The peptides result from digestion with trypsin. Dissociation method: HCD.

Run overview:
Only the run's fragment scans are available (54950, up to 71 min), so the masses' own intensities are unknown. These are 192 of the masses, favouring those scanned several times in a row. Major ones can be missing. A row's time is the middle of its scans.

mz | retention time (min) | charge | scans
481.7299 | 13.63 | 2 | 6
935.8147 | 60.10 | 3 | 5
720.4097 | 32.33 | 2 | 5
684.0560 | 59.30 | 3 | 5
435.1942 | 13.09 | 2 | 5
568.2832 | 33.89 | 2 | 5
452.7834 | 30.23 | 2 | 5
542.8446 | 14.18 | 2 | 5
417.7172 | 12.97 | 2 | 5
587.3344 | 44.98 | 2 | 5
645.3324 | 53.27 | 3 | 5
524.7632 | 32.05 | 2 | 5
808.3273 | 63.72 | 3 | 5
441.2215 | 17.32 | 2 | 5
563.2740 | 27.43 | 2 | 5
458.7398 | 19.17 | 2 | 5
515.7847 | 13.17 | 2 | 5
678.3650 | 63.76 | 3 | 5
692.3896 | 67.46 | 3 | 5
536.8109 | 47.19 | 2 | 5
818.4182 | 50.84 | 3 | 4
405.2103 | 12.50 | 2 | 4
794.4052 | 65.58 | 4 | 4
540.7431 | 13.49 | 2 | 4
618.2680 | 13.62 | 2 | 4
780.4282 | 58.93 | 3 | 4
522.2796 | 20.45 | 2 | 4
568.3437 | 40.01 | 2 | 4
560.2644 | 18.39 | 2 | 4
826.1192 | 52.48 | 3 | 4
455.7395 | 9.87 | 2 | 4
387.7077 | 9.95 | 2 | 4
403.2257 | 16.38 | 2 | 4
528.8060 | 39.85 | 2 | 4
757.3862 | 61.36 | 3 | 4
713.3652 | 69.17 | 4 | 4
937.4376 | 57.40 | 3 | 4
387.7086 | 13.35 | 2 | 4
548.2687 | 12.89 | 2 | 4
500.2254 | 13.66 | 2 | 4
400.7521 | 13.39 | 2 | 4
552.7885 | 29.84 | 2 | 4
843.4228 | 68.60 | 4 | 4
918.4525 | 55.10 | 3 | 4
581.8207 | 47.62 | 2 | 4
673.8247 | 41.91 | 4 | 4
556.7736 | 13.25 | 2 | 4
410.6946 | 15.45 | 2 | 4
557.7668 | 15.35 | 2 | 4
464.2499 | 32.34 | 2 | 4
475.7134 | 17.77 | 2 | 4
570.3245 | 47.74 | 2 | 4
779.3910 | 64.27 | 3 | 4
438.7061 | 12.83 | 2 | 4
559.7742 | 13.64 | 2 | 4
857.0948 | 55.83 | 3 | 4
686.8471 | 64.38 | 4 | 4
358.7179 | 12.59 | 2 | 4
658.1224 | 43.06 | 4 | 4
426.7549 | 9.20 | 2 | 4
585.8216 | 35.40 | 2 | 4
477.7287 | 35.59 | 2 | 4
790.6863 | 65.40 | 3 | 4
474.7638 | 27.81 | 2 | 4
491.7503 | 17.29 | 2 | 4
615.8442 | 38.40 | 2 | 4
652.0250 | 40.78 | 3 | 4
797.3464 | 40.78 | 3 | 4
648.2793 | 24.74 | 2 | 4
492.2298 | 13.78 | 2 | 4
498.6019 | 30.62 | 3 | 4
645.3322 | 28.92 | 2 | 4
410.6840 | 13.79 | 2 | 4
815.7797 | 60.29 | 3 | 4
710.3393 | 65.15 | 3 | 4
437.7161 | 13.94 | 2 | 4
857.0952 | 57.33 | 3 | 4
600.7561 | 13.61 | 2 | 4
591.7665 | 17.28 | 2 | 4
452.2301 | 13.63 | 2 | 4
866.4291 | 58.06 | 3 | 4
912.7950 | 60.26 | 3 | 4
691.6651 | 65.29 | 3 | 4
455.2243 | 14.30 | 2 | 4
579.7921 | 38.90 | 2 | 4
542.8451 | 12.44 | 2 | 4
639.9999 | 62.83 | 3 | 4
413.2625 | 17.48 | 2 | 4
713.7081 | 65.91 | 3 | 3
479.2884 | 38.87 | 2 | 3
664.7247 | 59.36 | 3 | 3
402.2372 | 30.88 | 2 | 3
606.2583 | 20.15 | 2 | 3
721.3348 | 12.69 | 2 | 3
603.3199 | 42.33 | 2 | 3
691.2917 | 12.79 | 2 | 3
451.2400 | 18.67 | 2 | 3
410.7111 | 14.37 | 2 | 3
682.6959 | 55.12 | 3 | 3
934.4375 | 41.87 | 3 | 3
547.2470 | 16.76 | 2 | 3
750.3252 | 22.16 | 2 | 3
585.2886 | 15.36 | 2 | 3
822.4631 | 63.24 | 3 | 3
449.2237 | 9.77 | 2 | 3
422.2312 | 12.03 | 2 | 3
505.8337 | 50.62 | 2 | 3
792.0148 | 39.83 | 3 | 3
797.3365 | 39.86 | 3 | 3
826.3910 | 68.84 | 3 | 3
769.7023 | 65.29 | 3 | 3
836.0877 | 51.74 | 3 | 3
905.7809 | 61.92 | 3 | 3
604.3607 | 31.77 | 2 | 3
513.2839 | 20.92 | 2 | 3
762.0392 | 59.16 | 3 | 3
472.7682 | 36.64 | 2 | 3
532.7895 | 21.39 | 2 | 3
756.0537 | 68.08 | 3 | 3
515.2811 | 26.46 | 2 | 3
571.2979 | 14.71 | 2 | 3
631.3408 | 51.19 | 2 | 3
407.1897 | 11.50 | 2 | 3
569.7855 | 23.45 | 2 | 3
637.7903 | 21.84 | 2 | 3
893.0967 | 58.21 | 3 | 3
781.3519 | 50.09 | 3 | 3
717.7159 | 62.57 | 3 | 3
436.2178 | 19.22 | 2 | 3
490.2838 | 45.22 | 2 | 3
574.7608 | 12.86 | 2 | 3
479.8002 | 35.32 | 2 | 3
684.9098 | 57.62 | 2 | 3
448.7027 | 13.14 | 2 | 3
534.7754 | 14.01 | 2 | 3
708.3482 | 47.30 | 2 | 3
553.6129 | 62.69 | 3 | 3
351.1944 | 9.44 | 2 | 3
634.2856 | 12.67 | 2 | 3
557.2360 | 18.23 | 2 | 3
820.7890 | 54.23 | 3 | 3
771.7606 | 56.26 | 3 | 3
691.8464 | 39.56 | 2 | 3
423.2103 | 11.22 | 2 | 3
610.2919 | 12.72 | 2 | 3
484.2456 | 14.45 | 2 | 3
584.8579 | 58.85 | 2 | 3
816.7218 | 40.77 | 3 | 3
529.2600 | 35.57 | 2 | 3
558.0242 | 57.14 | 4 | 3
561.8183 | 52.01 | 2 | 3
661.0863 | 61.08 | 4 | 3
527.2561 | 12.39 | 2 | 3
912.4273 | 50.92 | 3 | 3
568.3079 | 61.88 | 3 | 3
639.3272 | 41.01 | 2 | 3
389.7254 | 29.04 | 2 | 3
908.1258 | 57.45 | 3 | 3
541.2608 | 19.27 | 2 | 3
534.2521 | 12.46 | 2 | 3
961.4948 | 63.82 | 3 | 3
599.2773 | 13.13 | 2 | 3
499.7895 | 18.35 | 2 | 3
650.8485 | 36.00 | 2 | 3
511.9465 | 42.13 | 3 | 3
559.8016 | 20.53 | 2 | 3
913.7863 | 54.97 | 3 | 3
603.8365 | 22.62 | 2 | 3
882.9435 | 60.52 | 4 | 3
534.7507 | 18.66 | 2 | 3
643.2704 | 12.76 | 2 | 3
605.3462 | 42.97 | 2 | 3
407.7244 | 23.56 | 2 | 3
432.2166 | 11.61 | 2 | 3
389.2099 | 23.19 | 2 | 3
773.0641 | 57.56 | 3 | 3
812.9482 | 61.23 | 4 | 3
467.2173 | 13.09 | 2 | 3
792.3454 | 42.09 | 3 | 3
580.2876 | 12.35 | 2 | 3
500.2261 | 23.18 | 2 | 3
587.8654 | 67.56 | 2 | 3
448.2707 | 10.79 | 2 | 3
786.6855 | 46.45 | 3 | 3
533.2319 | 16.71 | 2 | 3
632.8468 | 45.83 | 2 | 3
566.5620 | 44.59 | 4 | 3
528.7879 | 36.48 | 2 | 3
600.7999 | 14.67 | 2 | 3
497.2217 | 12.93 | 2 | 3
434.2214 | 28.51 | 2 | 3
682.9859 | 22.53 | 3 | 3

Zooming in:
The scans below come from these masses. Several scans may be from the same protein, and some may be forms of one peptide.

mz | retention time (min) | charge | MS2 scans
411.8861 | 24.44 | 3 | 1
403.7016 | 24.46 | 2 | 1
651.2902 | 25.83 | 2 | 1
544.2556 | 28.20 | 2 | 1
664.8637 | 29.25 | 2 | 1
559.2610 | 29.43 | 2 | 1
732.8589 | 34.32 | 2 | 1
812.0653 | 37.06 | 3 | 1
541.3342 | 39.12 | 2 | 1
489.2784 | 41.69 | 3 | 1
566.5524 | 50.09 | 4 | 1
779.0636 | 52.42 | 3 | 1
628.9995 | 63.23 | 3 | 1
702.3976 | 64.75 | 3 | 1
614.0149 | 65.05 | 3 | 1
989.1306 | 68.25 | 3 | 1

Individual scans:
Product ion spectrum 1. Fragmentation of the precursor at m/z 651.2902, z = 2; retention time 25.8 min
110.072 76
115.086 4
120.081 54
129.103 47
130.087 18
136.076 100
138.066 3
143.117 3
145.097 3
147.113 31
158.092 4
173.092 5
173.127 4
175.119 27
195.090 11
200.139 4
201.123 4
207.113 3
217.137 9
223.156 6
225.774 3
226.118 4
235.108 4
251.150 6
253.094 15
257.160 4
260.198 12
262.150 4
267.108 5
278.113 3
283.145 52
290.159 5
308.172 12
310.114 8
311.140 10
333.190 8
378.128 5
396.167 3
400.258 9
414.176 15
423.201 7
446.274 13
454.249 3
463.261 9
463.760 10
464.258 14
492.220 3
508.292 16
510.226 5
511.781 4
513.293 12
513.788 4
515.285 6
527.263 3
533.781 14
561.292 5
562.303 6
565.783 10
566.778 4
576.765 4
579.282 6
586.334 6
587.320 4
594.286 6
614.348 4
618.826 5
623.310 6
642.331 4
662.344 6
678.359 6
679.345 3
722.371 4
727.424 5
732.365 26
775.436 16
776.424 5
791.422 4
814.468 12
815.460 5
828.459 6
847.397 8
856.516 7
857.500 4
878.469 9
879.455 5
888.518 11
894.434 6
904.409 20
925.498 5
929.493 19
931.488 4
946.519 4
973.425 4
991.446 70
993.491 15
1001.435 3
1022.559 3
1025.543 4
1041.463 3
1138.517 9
Identified fragments:
120.081	immonium F
136.076	immonium Y
158.092	y1-NH3
175.119	y1
262.150	y2
283.145	a2
311.140	b2
333.190	y3
446.274	y4
732.365	y7
847.397	y8
904.409	y9
991.446	y10
1138.517	y11
Best match: YFSGDGNDIASR (prob. 99%)

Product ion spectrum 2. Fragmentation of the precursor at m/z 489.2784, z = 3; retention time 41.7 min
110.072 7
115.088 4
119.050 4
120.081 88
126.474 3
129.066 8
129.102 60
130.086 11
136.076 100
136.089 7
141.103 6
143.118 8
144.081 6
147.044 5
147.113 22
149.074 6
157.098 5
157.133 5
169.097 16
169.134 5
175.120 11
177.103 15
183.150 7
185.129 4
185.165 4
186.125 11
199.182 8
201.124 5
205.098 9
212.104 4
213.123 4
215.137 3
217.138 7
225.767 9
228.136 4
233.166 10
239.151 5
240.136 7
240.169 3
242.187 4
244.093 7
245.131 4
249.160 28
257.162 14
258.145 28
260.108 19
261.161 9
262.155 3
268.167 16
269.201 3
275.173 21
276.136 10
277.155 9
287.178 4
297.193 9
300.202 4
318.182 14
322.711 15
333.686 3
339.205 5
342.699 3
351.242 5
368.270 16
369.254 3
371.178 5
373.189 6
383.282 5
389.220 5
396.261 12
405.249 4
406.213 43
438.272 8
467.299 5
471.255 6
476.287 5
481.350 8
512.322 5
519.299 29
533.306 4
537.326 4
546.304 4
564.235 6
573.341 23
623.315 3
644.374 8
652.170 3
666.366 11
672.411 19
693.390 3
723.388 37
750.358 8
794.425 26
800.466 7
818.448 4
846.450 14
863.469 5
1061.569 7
Identified fragments:
120.081	immonium F
129.066	internal-AG
129.102	y1-H2O
130.086	y1-NH3
136.076	immonium Y
141.103	internal-PA-CO
147.113	y1
169.097	internal-PA
177.103	internal-GF-CO
205.098	internal-GF
217.138	internal-LM-CO
228.136	internal-VAG
233.166	internal-FL-CO
242.187	internal-LK
245.131	internal-LM
249.160	a2
257.162	y2-H2O
258.145	y2-NH3
260.108	internal-MQ
261.161	internal-FL
268.167	internal-PAV
275.173	y2
276.136	internal-AGF
277.155	b2
287.178	b5 2+
297.193	internal-KPA
318.182	internal-GFL
333.686	y5 2+
339.205	internal-PAVA
373.189	internal-LMQ
389.220	internal-AGFL
396.261	internal-KPAV
405.249	b3
406.213	y3
519.299	y4
573.341	b5
666.366	y5
672.411	b6
723.388	y6
794.425	y7
800.466	b8
1061.569	y10
Best match: YLKPAVAGFLMQK (prob. 99%)

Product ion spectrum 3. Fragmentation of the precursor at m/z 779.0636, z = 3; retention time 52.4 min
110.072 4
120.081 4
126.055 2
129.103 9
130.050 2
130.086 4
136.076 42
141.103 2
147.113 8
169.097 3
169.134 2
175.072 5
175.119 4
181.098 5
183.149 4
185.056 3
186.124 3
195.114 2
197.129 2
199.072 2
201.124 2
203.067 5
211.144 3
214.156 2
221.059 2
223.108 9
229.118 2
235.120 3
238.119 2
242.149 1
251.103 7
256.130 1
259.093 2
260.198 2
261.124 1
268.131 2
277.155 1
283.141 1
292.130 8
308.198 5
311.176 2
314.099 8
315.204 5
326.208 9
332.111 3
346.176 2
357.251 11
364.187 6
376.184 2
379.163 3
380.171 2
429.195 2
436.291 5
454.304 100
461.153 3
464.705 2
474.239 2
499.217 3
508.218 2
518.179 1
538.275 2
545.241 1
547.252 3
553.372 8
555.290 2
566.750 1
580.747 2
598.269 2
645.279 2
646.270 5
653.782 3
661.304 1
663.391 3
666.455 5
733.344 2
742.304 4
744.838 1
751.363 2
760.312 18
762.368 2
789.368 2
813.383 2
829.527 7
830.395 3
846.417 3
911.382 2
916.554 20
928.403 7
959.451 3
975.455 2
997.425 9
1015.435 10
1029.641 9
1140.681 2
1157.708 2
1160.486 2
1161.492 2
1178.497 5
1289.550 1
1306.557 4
Identified fragments:
129.103	y1-H2O
130.086	y1-NH3
136.076	immonium Y
141.103	internal-PA-CO
147.113	y1
169.097	internal-PA
169.134	internal-VP-CO
175.072	a2
183.149	internal-PI-CO
185.056	b2-H2O
186.124	internal-GK
195.114	internal-PP
197.129	internal-VP
201.124	internal-IS
203.067	b2
211.144	internal-PI
214.156	internal-QI-CO
223.108	internal-SY-CO
238.119	internal-PAS-H2O
242.149	internal-QI
251.103	internal-SY
256.130	internal-PAS
259.093	internal-EE
260.198	y2
277.155	internal-YL
283.141	internal-NPA
292.130	internal-YQ
308.198	internal-PPI
314.099	b3-H2O
332.111	b3
346.176	internal-ISY-H2O
357.251	y3
364.187	internal-ISY
379.163	internal-SYQ
436.291	y4-H2O
454.304	y4
461.153	b4
464.705	b9 2+
499.217	b10-H2O 2+
508.218	b10 2+
518.179	b5
547.252	internal-PASYQ
553.372	y5
580.747	b11-H2O 2+
646.270	b6
653.782	b12 2+
666.455	y6
742.304	b7-H2O
744.838	b14-H2O 2+
760.312	b7
829.527	y7
911.382	b9-NH3
916.554	y8
928.403	b9
997.425	b10-H2O
1015.435	b10
1029.641	y9
1160.486	b11-H2O
1161.492	b11-H2O isotope
1178.497	b11
1306.557	b12
Best match: DSEEGKNPASYQISYLVPPIK (prob. 99%)

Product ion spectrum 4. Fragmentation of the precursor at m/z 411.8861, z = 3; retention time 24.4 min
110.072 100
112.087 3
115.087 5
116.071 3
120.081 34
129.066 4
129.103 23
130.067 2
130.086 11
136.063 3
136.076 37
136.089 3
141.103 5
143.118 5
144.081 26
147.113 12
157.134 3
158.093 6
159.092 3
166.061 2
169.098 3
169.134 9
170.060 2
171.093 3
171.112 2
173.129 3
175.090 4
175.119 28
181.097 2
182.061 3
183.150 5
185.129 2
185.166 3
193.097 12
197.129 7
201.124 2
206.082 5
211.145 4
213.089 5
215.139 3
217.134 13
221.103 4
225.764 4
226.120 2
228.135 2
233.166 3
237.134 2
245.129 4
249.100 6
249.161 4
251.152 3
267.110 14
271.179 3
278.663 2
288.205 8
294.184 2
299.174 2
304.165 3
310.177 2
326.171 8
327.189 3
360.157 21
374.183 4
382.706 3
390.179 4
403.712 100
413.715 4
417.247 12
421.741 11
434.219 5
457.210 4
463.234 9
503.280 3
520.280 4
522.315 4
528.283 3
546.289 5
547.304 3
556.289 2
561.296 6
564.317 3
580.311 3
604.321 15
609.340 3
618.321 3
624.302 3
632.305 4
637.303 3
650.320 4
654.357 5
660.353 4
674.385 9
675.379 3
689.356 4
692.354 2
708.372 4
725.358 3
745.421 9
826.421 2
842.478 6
Identified fragments:
112.087	immonium R-NH3
136.076	immonium Y
158.093	y1-NH3
175.119	y1
249.161	a2
271.179	y2-NH3
288.205	y2
417.247	y3
421.741	y7 2+
528.283	y4-H2O
546.289	y4
674.385	y5
745.421	y6
842.478	y7
Best match: LYDPAKEELR (prob. 99%)

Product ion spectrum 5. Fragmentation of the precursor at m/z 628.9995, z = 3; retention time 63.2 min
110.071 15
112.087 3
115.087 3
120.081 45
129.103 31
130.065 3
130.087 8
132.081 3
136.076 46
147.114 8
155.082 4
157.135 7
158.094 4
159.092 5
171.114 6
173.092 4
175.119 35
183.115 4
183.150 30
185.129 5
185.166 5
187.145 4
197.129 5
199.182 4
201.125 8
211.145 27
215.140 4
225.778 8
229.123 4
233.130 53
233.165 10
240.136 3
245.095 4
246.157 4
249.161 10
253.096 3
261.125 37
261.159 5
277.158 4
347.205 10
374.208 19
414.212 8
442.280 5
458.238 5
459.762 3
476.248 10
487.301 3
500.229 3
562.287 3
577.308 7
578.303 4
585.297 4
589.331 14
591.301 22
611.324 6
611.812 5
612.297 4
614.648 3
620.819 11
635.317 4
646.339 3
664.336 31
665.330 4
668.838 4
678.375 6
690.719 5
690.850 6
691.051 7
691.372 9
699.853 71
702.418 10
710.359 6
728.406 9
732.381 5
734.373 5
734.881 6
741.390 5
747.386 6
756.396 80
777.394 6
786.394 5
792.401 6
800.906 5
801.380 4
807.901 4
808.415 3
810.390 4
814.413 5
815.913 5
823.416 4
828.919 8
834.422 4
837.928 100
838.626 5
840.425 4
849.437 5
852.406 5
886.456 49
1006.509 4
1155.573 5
Identified fragments: nothing assigned
Best match: unknown

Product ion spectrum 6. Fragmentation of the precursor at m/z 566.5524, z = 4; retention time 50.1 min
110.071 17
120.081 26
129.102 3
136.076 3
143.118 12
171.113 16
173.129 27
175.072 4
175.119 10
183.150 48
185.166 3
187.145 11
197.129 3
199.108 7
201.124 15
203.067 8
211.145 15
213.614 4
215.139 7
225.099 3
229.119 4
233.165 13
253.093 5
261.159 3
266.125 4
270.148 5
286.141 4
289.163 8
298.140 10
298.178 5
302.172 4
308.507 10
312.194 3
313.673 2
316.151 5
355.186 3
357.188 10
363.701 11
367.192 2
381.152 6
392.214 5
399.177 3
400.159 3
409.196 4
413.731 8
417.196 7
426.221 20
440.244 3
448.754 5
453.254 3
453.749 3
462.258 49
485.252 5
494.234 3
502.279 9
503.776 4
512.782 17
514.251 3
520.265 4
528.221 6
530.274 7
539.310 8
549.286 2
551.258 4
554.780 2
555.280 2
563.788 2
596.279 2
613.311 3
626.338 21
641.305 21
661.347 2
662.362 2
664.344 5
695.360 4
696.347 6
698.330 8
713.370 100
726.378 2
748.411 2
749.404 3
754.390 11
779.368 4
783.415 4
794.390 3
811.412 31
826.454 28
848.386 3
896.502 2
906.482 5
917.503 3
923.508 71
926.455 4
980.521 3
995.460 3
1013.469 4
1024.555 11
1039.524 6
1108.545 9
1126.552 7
Identified fragments:
110.071	immonium H
120.081	immonium F
143.118	internal-LG-CO
171.113	internal-LG
173.129	internal-SL-CO
175.072	internal-SS
175.119	y1
183.150	internal-PI-CO
187.145	internal-LT-CO
197.129	internal-LT-H2O
199.108	internal-TP
201.124	internal-SL
203.067	internal-DS
211.145	internal-PI
213.614	y3 2+
215.139	internal-LT
225.099	internal-DH-CO
229.119	internal-LD
233.165	a2
253.093	internal-DH
261.159	b2
266.125	internal-HQ
286.141	internal-GLD
289.163	y2
298.140	internal-LDS-H2O
298.178	internal-PIS
302.172	internal-SLT
308.507	y8 3+
312.194	internal-LTP
313.673	y5 2+
316.151	internal-LDS
357.188	y6 2+
381.152	internal-DHQ
400.159	internal-FDH
409.196	y3-NH3
413.731	y7 2+
417.196	internal-DSLT
426.221	y3
453.254	y8-H2O 2+
453.749	b8-H2O 2+
462.258	y8 2+
494.234	internal-DHQL
503.776	y9-H2O 2+
512.782	y9 2+
520.265	b9 2+
528.221	internal-FDHQ
539.310	y4
554.780	b10-H2O 2+
555.280	b10-H2O 2+ isotope
613.311	a5
626.338	y5
641.305	b5
661.347	y12-H2O 2+
695.360	y6-H2O
696.347	y6-NH3
713.370	y6
754.390	b6
783.415	a7
794.390	b7-NH3
811.412	b7
826.454	y7
906.482	b8-H2O
923.508	y8
1024.555	y9
1039.524	b9
1108.545	b10-H2O
1126.552	b10
Best match: LFDHQLGLDSLTPISSIHNR (prob. 99%)

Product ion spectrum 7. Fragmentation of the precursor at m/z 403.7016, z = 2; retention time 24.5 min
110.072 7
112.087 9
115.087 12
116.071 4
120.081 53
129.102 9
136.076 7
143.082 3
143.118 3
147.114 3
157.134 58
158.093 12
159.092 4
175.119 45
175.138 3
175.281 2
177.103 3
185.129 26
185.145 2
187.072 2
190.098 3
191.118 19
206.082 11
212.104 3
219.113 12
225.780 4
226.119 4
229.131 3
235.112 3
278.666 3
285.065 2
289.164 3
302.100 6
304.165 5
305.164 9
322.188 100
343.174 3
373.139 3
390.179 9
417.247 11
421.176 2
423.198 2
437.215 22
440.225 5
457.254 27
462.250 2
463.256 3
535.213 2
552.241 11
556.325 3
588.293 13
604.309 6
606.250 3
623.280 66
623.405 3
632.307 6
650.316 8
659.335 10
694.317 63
Identified fragments:
112.087	immonium R-NH3
120.081	immonium F
158.093	y1-NH3
175.119	y1
191.118	a2
219.113	b2
229.131	y4 2+
343.174	y3-NH3
440.225	y4-NH3
457.254	y4
588.293	y5
659.335	y6
Best match: FAMPNAR (prob. 90%)

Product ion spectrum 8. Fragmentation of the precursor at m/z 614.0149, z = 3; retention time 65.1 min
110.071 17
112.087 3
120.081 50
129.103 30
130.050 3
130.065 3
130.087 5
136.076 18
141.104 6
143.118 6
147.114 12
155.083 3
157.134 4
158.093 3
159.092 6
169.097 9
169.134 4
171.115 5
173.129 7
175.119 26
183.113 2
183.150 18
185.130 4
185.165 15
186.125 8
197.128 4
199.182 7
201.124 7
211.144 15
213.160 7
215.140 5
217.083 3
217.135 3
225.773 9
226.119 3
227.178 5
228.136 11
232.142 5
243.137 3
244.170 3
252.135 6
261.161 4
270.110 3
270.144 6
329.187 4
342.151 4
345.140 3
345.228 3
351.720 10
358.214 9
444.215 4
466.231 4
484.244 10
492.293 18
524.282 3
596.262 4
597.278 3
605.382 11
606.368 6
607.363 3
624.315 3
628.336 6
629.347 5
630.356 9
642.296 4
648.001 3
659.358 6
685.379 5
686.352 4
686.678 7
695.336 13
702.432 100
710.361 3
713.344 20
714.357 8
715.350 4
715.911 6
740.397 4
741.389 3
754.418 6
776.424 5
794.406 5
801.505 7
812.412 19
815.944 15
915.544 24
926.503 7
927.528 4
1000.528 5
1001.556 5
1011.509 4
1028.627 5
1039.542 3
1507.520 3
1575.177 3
Identified fragments:
112.087	immonium R-NH3
120.081	immonium F
141.104	a2
143.118	internal-AV-CO
158.093	y1-NH3
169.097	b2
169.134	internal-VP-CO
171.115	internal-AV
173.129	internal-TV-CO
175.119	y1
183.113	internal-TV-H2O
183.150	internal-PL-CO
185.165	internal-VI-CO
197.128	internal-VP
201.124	internal-TV
211.144	internal-PL
213.160	internal-VI
217.083	internal-DT
228.136	internal-IN
232.142	y2
252.135	b3-H2O
261.161	internal-LF
270.144	b3
345.140	internal-DTGA
345.228	y3
351.720	y6 2+
358.214	internal-PLF
466.231	b5-H2O
484.244	b5
492.293	y4
605.382	y5
695.336	b8-H2O
702.432	y6
713.344	b8
794.406	b9-H2O
801.505	y7
812.412	b9
915.544	y8
1028.627	y9
1039.542	b11
Best match: PATVDTGAVINVPLFIGR (prob. 99%)

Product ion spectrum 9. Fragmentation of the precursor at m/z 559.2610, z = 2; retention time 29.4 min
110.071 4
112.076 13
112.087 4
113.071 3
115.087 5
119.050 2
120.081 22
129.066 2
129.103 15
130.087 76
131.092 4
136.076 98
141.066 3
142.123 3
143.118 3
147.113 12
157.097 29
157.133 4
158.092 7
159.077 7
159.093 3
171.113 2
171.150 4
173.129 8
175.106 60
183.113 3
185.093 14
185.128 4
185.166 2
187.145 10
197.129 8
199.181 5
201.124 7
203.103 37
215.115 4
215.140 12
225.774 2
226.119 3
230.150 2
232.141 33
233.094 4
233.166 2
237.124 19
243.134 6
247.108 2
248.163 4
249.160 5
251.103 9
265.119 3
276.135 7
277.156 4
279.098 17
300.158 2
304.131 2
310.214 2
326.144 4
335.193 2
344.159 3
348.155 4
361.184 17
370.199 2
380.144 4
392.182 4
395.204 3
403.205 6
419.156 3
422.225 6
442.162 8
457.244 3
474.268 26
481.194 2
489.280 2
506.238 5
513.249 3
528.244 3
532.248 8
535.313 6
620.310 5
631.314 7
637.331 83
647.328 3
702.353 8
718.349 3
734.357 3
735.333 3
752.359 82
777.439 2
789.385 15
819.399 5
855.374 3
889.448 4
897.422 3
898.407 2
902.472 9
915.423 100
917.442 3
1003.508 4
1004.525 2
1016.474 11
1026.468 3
Identified fragments:
112.087	immonium R-NH3
136.076	immonium Y
158.092	y1-NH3
175.106	a2
185.093	b2-H2O
203.103	b2
215.115	y2-NH3
215.140	internal-LE-CO
232.141	y2
237.124	internal-TY-CO
243.134	internal-LE
247.108	internal-TY-H2O
249.160	internal-YL-CO
251.103	internal-YD-CO
265.119	internal-TY
277.156	internal-YL
279.098	internal-YD
300.158	internal-LEG
344.159	y3-NH3
348.155	b3-H2O
361.184	y3
380.144	internal-TYD
392.182	internal-DYL
442.162	internal-YDY
457.244	y4-NH3
474.268	y4
481.194	b4
620.310	y5-NH3
637.331	y5
735.333	y6-NH3
752.359	y6
915.423	y7
1016.474	y8
Best match: TTYDYLEGR (prob. 99%)

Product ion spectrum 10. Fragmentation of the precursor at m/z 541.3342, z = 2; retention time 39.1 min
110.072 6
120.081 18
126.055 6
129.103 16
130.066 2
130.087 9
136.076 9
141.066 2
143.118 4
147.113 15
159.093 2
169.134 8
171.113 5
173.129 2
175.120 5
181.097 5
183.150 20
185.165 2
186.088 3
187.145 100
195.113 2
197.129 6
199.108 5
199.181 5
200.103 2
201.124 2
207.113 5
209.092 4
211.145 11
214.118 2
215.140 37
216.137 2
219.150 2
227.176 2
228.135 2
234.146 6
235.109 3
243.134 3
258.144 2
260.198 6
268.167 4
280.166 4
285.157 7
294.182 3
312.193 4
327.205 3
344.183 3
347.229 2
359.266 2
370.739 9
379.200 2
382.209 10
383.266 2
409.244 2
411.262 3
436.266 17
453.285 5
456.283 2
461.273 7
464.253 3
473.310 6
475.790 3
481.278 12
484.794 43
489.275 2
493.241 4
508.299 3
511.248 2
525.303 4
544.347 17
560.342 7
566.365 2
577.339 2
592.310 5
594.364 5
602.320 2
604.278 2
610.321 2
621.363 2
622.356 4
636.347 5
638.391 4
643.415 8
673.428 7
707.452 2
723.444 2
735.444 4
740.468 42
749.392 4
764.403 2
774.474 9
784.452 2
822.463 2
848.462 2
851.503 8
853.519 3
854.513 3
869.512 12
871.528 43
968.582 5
Identified fragments:
129.103	y1-H2O
130.087	y1-NH3
147.113	y1
183.150	a2
211.145	b2
216.137	y2-H2O
234.146	y2
294.182	internal-PTL-H2O
312.193	internal-PTL
327.205	internal-LVN
347.229	y3
409.244	b4
411.262	internal-PTLV
436.266	y8 2+
461.273	y4
475.790	y9-H2O 2+
484.794	y9 2+
525.303	internal-PTLVN
560.342	y5
622.356	internal-PPTLVN
638.391	internal-PTLVNL
673.428	y6
707.452	a7
735.444	b7
774.474	y7
853.519	y8-H2O
871.528	y8
968.582	y9
Best match: IPPTLVNLSK (prob. 99%)

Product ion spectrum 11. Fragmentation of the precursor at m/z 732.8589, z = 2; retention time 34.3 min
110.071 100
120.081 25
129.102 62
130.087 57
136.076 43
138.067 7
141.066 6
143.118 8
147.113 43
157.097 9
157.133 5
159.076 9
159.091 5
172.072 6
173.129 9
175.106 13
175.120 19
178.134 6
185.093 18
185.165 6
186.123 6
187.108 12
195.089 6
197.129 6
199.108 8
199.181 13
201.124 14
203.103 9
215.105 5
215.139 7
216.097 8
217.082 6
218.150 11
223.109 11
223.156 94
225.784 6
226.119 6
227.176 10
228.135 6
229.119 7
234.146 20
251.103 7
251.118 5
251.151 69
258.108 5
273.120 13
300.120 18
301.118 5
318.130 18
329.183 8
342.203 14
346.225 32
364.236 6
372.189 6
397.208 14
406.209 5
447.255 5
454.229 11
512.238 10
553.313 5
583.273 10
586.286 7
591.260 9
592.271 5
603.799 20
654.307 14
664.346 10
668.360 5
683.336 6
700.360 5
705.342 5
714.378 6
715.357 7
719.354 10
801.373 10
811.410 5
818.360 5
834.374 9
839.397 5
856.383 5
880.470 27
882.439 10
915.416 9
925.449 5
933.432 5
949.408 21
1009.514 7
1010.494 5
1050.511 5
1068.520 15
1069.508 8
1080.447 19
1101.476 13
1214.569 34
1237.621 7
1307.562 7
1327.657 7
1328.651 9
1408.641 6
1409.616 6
Identified fragments:
110.071	immonium H
120.081	immonium F
129.102	y1-H2O
130.087	y1-NH3
136.076	immonium Y
147.113	y1
199.181	internal-LL-CO
223.109	internal-YS-CO
223.156	a2
227.176	internal-LL
234.146	y2
251.103	internal-YS
251.151	b2
258.108	internal-AAD
346.225	b3-H2O
364.236	b3
397.208	y3
406.209	b7 2+
512.238	y4
583.273	y5
654.307	y6
664.346	b6
801.373	y7
811.410	b7
882.439	b8
915.416	y8
1050.511	b10-H2O
1068.520	b10
1101.476	y10
1214.569	y11
1327.657	y12
1328.651	y12 isotope
Best match: HLLGENFAADYSK (prob. 99%)

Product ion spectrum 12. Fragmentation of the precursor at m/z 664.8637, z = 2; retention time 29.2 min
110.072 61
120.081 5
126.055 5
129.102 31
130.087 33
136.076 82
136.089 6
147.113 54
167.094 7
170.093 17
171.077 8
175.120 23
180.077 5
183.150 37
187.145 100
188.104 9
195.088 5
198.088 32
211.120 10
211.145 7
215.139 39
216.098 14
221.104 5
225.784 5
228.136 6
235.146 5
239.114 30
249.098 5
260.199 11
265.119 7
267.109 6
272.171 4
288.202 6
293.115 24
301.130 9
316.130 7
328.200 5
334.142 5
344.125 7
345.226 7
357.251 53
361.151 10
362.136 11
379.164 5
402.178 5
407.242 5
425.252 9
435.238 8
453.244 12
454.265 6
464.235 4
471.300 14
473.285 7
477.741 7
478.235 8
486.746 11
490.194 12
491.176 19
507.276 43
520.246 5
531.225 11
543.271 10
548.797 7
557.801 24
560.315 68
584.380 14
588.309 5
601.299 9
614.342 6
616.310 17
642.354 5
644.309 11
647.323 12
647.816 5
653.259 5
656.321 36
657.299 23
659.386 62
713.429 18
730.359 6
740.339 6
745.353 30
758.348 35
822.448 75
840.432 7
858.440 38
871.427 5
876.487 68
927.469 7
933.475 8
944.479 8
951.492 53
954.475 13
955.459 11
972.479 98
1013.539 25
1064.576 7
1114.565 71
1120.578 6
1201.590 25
Identified fragments:
110.072	immonium H
129.102	y1-H2O
130.087	y1-NH3
136.076	immonium Y
147.113	y1
183.150	internal-PI-CO
187.145	a2
211.120	internal-TH-CO
211.145	internal-PI
215.139	b2
221.104	internal-TH-H2O
228.136	internal-LN
239.114	internal-TH
260.199	y2
265.119	internal-YE-CO
293.115	internal-YE
301.130	internal-HY
357.251	y3
402.178	internal-THY
425.252	a4
435.238	b4-H2O
453.244	b4
454.265	y4-NH3
471.300	y4
477.741	b8-H2O 2+
478.235	b8-NH3 2+
486.746	b8 2+
507.276	y8 2+
531.225	internal-THYE
548.797	y9-H2O 2+
557.801	y9 2+
584.380	y5
614.342	y10 2+
616.310	b5
713.429	y6
745.353	b6
840.432	b7-H2O
858.440	b7
876.487	y7
954.475	b8-H2O
955.459	b8-NH3
972.479	b8
1013.539	y8
Best match: TLTHYELNPIK (prob. 98%)

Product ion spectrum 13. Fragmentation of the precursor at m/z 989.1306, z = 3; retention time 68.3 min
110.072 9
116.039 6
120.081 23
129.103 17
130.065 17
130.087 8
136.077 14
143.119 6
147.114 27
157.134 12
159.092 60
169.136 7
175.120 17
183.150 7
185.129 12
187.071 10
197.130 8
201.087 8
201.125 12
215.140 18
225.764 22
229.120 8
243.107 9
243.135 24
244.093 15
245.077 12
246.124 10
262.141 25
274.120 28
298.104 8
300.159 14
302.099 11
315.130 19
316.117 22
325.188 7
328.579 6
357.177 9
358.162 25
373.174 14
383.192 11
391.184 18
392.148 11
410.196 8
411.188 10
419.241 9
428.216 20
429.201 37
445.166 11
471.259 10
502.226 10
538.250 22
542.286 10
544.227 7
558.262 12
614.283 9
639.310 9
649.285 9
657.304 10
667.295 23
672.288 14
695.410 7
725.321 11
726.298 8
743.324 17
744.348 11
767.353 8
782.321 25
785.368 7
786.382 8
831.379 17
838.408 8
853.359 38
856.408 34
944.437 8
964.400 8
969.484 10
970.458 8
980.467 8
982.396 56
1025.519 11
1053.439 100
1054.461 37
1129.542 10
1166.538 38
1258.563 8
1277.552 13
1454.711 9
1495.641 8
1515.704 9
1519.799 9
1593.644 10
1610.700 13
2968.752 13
Identified fragments:
120.081	immonium F
129.103	y1-H2O
130.087	y1-NH3
147.114	y1
157.134	internal-AI-CO
159.092	immonium W
185.129	internal-AI
187.071	internal-DA
201.087	internal-AE
201.125	internal-IS
215.140	a2
229.120	internal-ID
243.107	internal-NQ
243.135	b2
244.093	internal-DQ
245.077	internal-ED
246.124	internal-SW-CO
262.141	y2
274.120	internal-SW
298.104	internal-EDA-H2O
300.159	internal-DAI
315.130	internal-DQA
316.117	internal-EDA
357.177	internal-IDQ
358.162	b3
373.174	y3-H2O
391.184	y3
392.148	internal-DEF
411.188	b4-H2O
428.216	internal-AIDQ
429.201	b4
445.166	internal-DSNQ
538.250	y4
542.286	b5
639.310	b6-H2O
649.285	y5-H2O
657.304	b6
667.295	y5
767.353	b7-H2O
782.321	y6
785.368	b7
838.408	b8-H2O
853.359	y7
856.408	b8
964.400	y8-H2O
969.484	b9
982.396	y8
1053.439	y9
1166.538	y10
1277.552	y11-NH3
1495.641	y13
1593.644	y14-NH3
1610.700	y14
Best match: IEDAIDQAISWLDSNQLAEADEFEDK (prob. 90%)

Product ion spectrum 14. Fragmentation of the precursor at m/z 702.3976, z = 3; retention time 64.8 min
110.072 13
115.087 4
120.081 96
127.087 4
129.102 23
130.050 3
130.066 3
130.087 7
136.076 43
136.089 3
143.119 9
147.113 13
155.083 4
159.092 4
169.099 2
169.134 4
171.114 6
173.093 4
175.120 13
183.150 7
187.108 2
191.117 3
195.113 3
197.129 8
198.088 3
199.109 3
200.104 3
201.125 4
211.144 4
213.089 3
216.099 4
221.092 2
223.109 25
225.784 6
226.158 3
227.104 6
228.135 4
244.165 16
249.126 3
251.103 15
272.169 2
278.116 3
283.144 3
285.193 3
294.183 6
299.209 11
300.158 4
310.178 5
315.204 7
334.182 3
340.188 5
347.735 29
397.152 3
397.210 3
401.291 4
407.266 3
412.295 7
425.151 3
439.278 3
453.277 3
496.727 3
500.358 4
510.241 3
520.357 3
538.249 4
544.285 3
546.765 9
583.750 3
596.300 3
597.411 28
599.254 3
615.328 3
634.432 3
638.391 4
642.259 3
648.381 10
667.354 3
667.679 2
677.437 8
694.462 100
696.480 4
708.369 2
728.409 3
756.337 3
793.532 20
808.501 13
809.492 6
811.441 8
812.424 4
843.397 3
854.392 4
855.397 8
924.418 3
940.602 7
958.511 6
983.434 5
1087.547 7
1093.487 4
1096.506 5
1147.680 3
Identified fragments:
120.081	immonium F
129.102	y1-H2O
130.087	y1-NH3
136.076	immonium Y
147.113	y1
226.158	y2-H2O
244.165	y2
299.209	b3
300.158	internal-ELG
315.204	y3
340.188	internal-LPE
397.210	internal-GLPE
412.295	b4
453.277	b9 2+
544.285	y9 2+
638.391	b6
648.381	y6
808.501	b8
811.441	y7
958.511	y8
1087.547	y9
1147.680	b11
Best match: KLGLPELGPIEFYGYIAPK (prob. 99%)
Likely also present: SYIGM(ox)GYYNTFVPPVILR (3+, m/z 702.70): y1 175.120, b2 251.103, y3 401.291, y4 500.358, y5 597.411, y6 694.462, y7 793.532, y8 940.602

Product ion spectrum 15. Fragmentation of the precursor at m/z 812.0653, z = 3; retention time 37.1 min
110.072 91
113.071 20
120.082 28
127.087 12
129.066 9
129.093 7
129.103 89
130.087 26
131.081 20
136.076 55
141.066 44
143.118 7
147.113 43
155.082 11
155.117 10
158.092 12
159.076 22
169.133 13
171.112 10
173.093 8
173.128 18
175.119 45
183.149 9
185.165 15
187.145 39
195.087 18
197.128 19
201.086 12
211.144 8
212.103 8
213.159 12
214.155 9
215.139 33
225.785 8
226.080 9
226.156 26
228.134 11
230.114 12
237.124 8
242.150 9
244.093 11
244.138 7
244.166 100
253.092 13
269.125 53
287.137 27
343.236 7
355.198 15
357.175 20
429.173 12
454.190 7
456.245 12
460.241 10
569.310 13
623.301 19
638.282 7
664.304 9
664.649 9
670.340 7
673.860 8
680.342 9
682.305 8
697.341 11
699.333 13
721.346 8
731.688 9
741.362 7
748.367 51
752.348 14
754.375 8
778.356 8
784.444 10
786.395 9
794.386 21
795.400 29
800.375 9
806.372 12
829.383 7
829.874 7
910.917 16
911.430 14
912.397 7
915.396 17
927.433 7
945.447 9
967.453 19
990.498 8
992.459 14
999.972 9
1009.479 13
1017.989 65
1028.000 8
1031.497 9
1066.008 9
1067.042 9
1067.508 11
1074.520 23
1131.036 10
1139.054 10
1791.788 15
Identified fragments:
129.103	y1-H2O
130.087	y1-NH3
131.081	a2
136.076	immonium Y
141.066	b2-H2O
147.113	y1
159.076	b2
226.156	y2-H2O
244.166	y2
269.125	b3-H2O
287.137	b3
355.198	y3-H2O
460.241	y4
623.301	y5
752.348	y6
829.383	y13 2+
910.917	y14 2+
915.396	y7
967.453	y15 2+
1009.479	y16-NH3 2+
1017.989	y16 2+
1031.497	b17 2+
1066.008	y17-NH3 2+
1074.520	y17 2+
Best match: GTQITLYLRDDDKYEYSEPK (prob. 99%)

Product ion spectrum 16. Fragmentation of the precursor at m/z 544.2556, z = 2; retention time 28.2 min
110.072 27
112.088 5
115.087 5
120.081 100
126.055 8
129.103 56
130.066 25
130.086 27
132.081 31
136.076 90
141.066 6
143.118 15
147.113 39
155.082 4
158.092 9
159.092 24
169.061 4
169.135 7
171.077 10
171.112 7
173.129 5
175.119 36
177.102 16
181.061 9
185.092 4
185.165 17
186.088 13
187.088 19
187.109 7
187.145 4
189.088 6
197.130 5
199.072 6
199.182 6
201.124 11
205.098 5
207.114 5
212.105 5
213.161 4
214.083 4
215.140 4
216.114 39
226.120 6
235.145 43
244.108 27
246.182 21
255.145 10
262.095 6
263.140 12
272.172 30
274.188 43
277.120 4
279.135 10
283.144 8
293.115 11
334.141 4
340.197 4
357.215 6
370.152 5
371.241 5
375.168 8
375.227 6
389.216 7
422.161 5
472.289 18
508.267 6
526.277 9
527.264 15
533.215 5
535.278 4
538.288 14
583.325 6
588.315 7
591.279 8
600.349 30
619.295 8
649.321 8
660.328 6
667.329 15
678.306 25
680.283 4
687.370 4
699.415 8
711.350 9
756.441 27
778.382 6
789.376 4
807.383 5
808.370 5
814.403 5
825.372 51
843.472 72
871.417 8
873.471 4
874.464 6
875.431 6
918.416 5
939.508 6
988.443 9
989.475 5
Identified fragments:
112.088	immonium R-NH3
120.081	immonium F
136.076	immonium Y
158.092	y1-NH3
175.119	y1
235.145	a2
263.140	b2
274.188	y2
389.216	y3
591.279	y5
678.306	y6
825.372	y7
988.443	y8
Best match: VYFSSDDVR (prob. 99%)

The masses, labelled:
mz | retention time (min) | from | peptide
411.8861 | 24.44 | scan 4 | LYDPAKEELR
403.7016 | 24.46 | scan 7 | FAMPNAR
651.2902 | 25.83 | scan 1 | YFSGDGNDIASR
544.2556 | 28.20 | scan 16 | VYFSSDDVR
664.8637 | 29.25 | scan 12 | TLTHYELNPIK
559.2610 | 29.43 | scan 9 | TTYDYLEGR
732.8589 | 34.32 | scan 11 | HLLGENFAADYSK
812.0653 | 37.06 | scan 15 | GTQITLYLRDDDKYEYSEPK
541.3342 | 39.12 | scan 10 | IPPTLVNLSK
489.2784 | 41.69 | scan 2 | YLKPAVAGFLMQK
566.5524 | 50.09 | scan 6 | LFDHQLGLDSLTPISSIHNR
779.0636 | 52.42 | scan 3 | DSEEGKNPASYQISYLVPPIK
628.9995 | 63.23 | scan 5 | not assigned
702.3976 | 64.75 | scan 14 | KLGLPELGPIEFYGYIAPK
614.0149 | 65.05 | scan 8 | PATVDTGAVINVPLFIGR
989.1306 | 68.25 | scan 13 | IEDAIDQAISWLDSNQLAEADEFEDK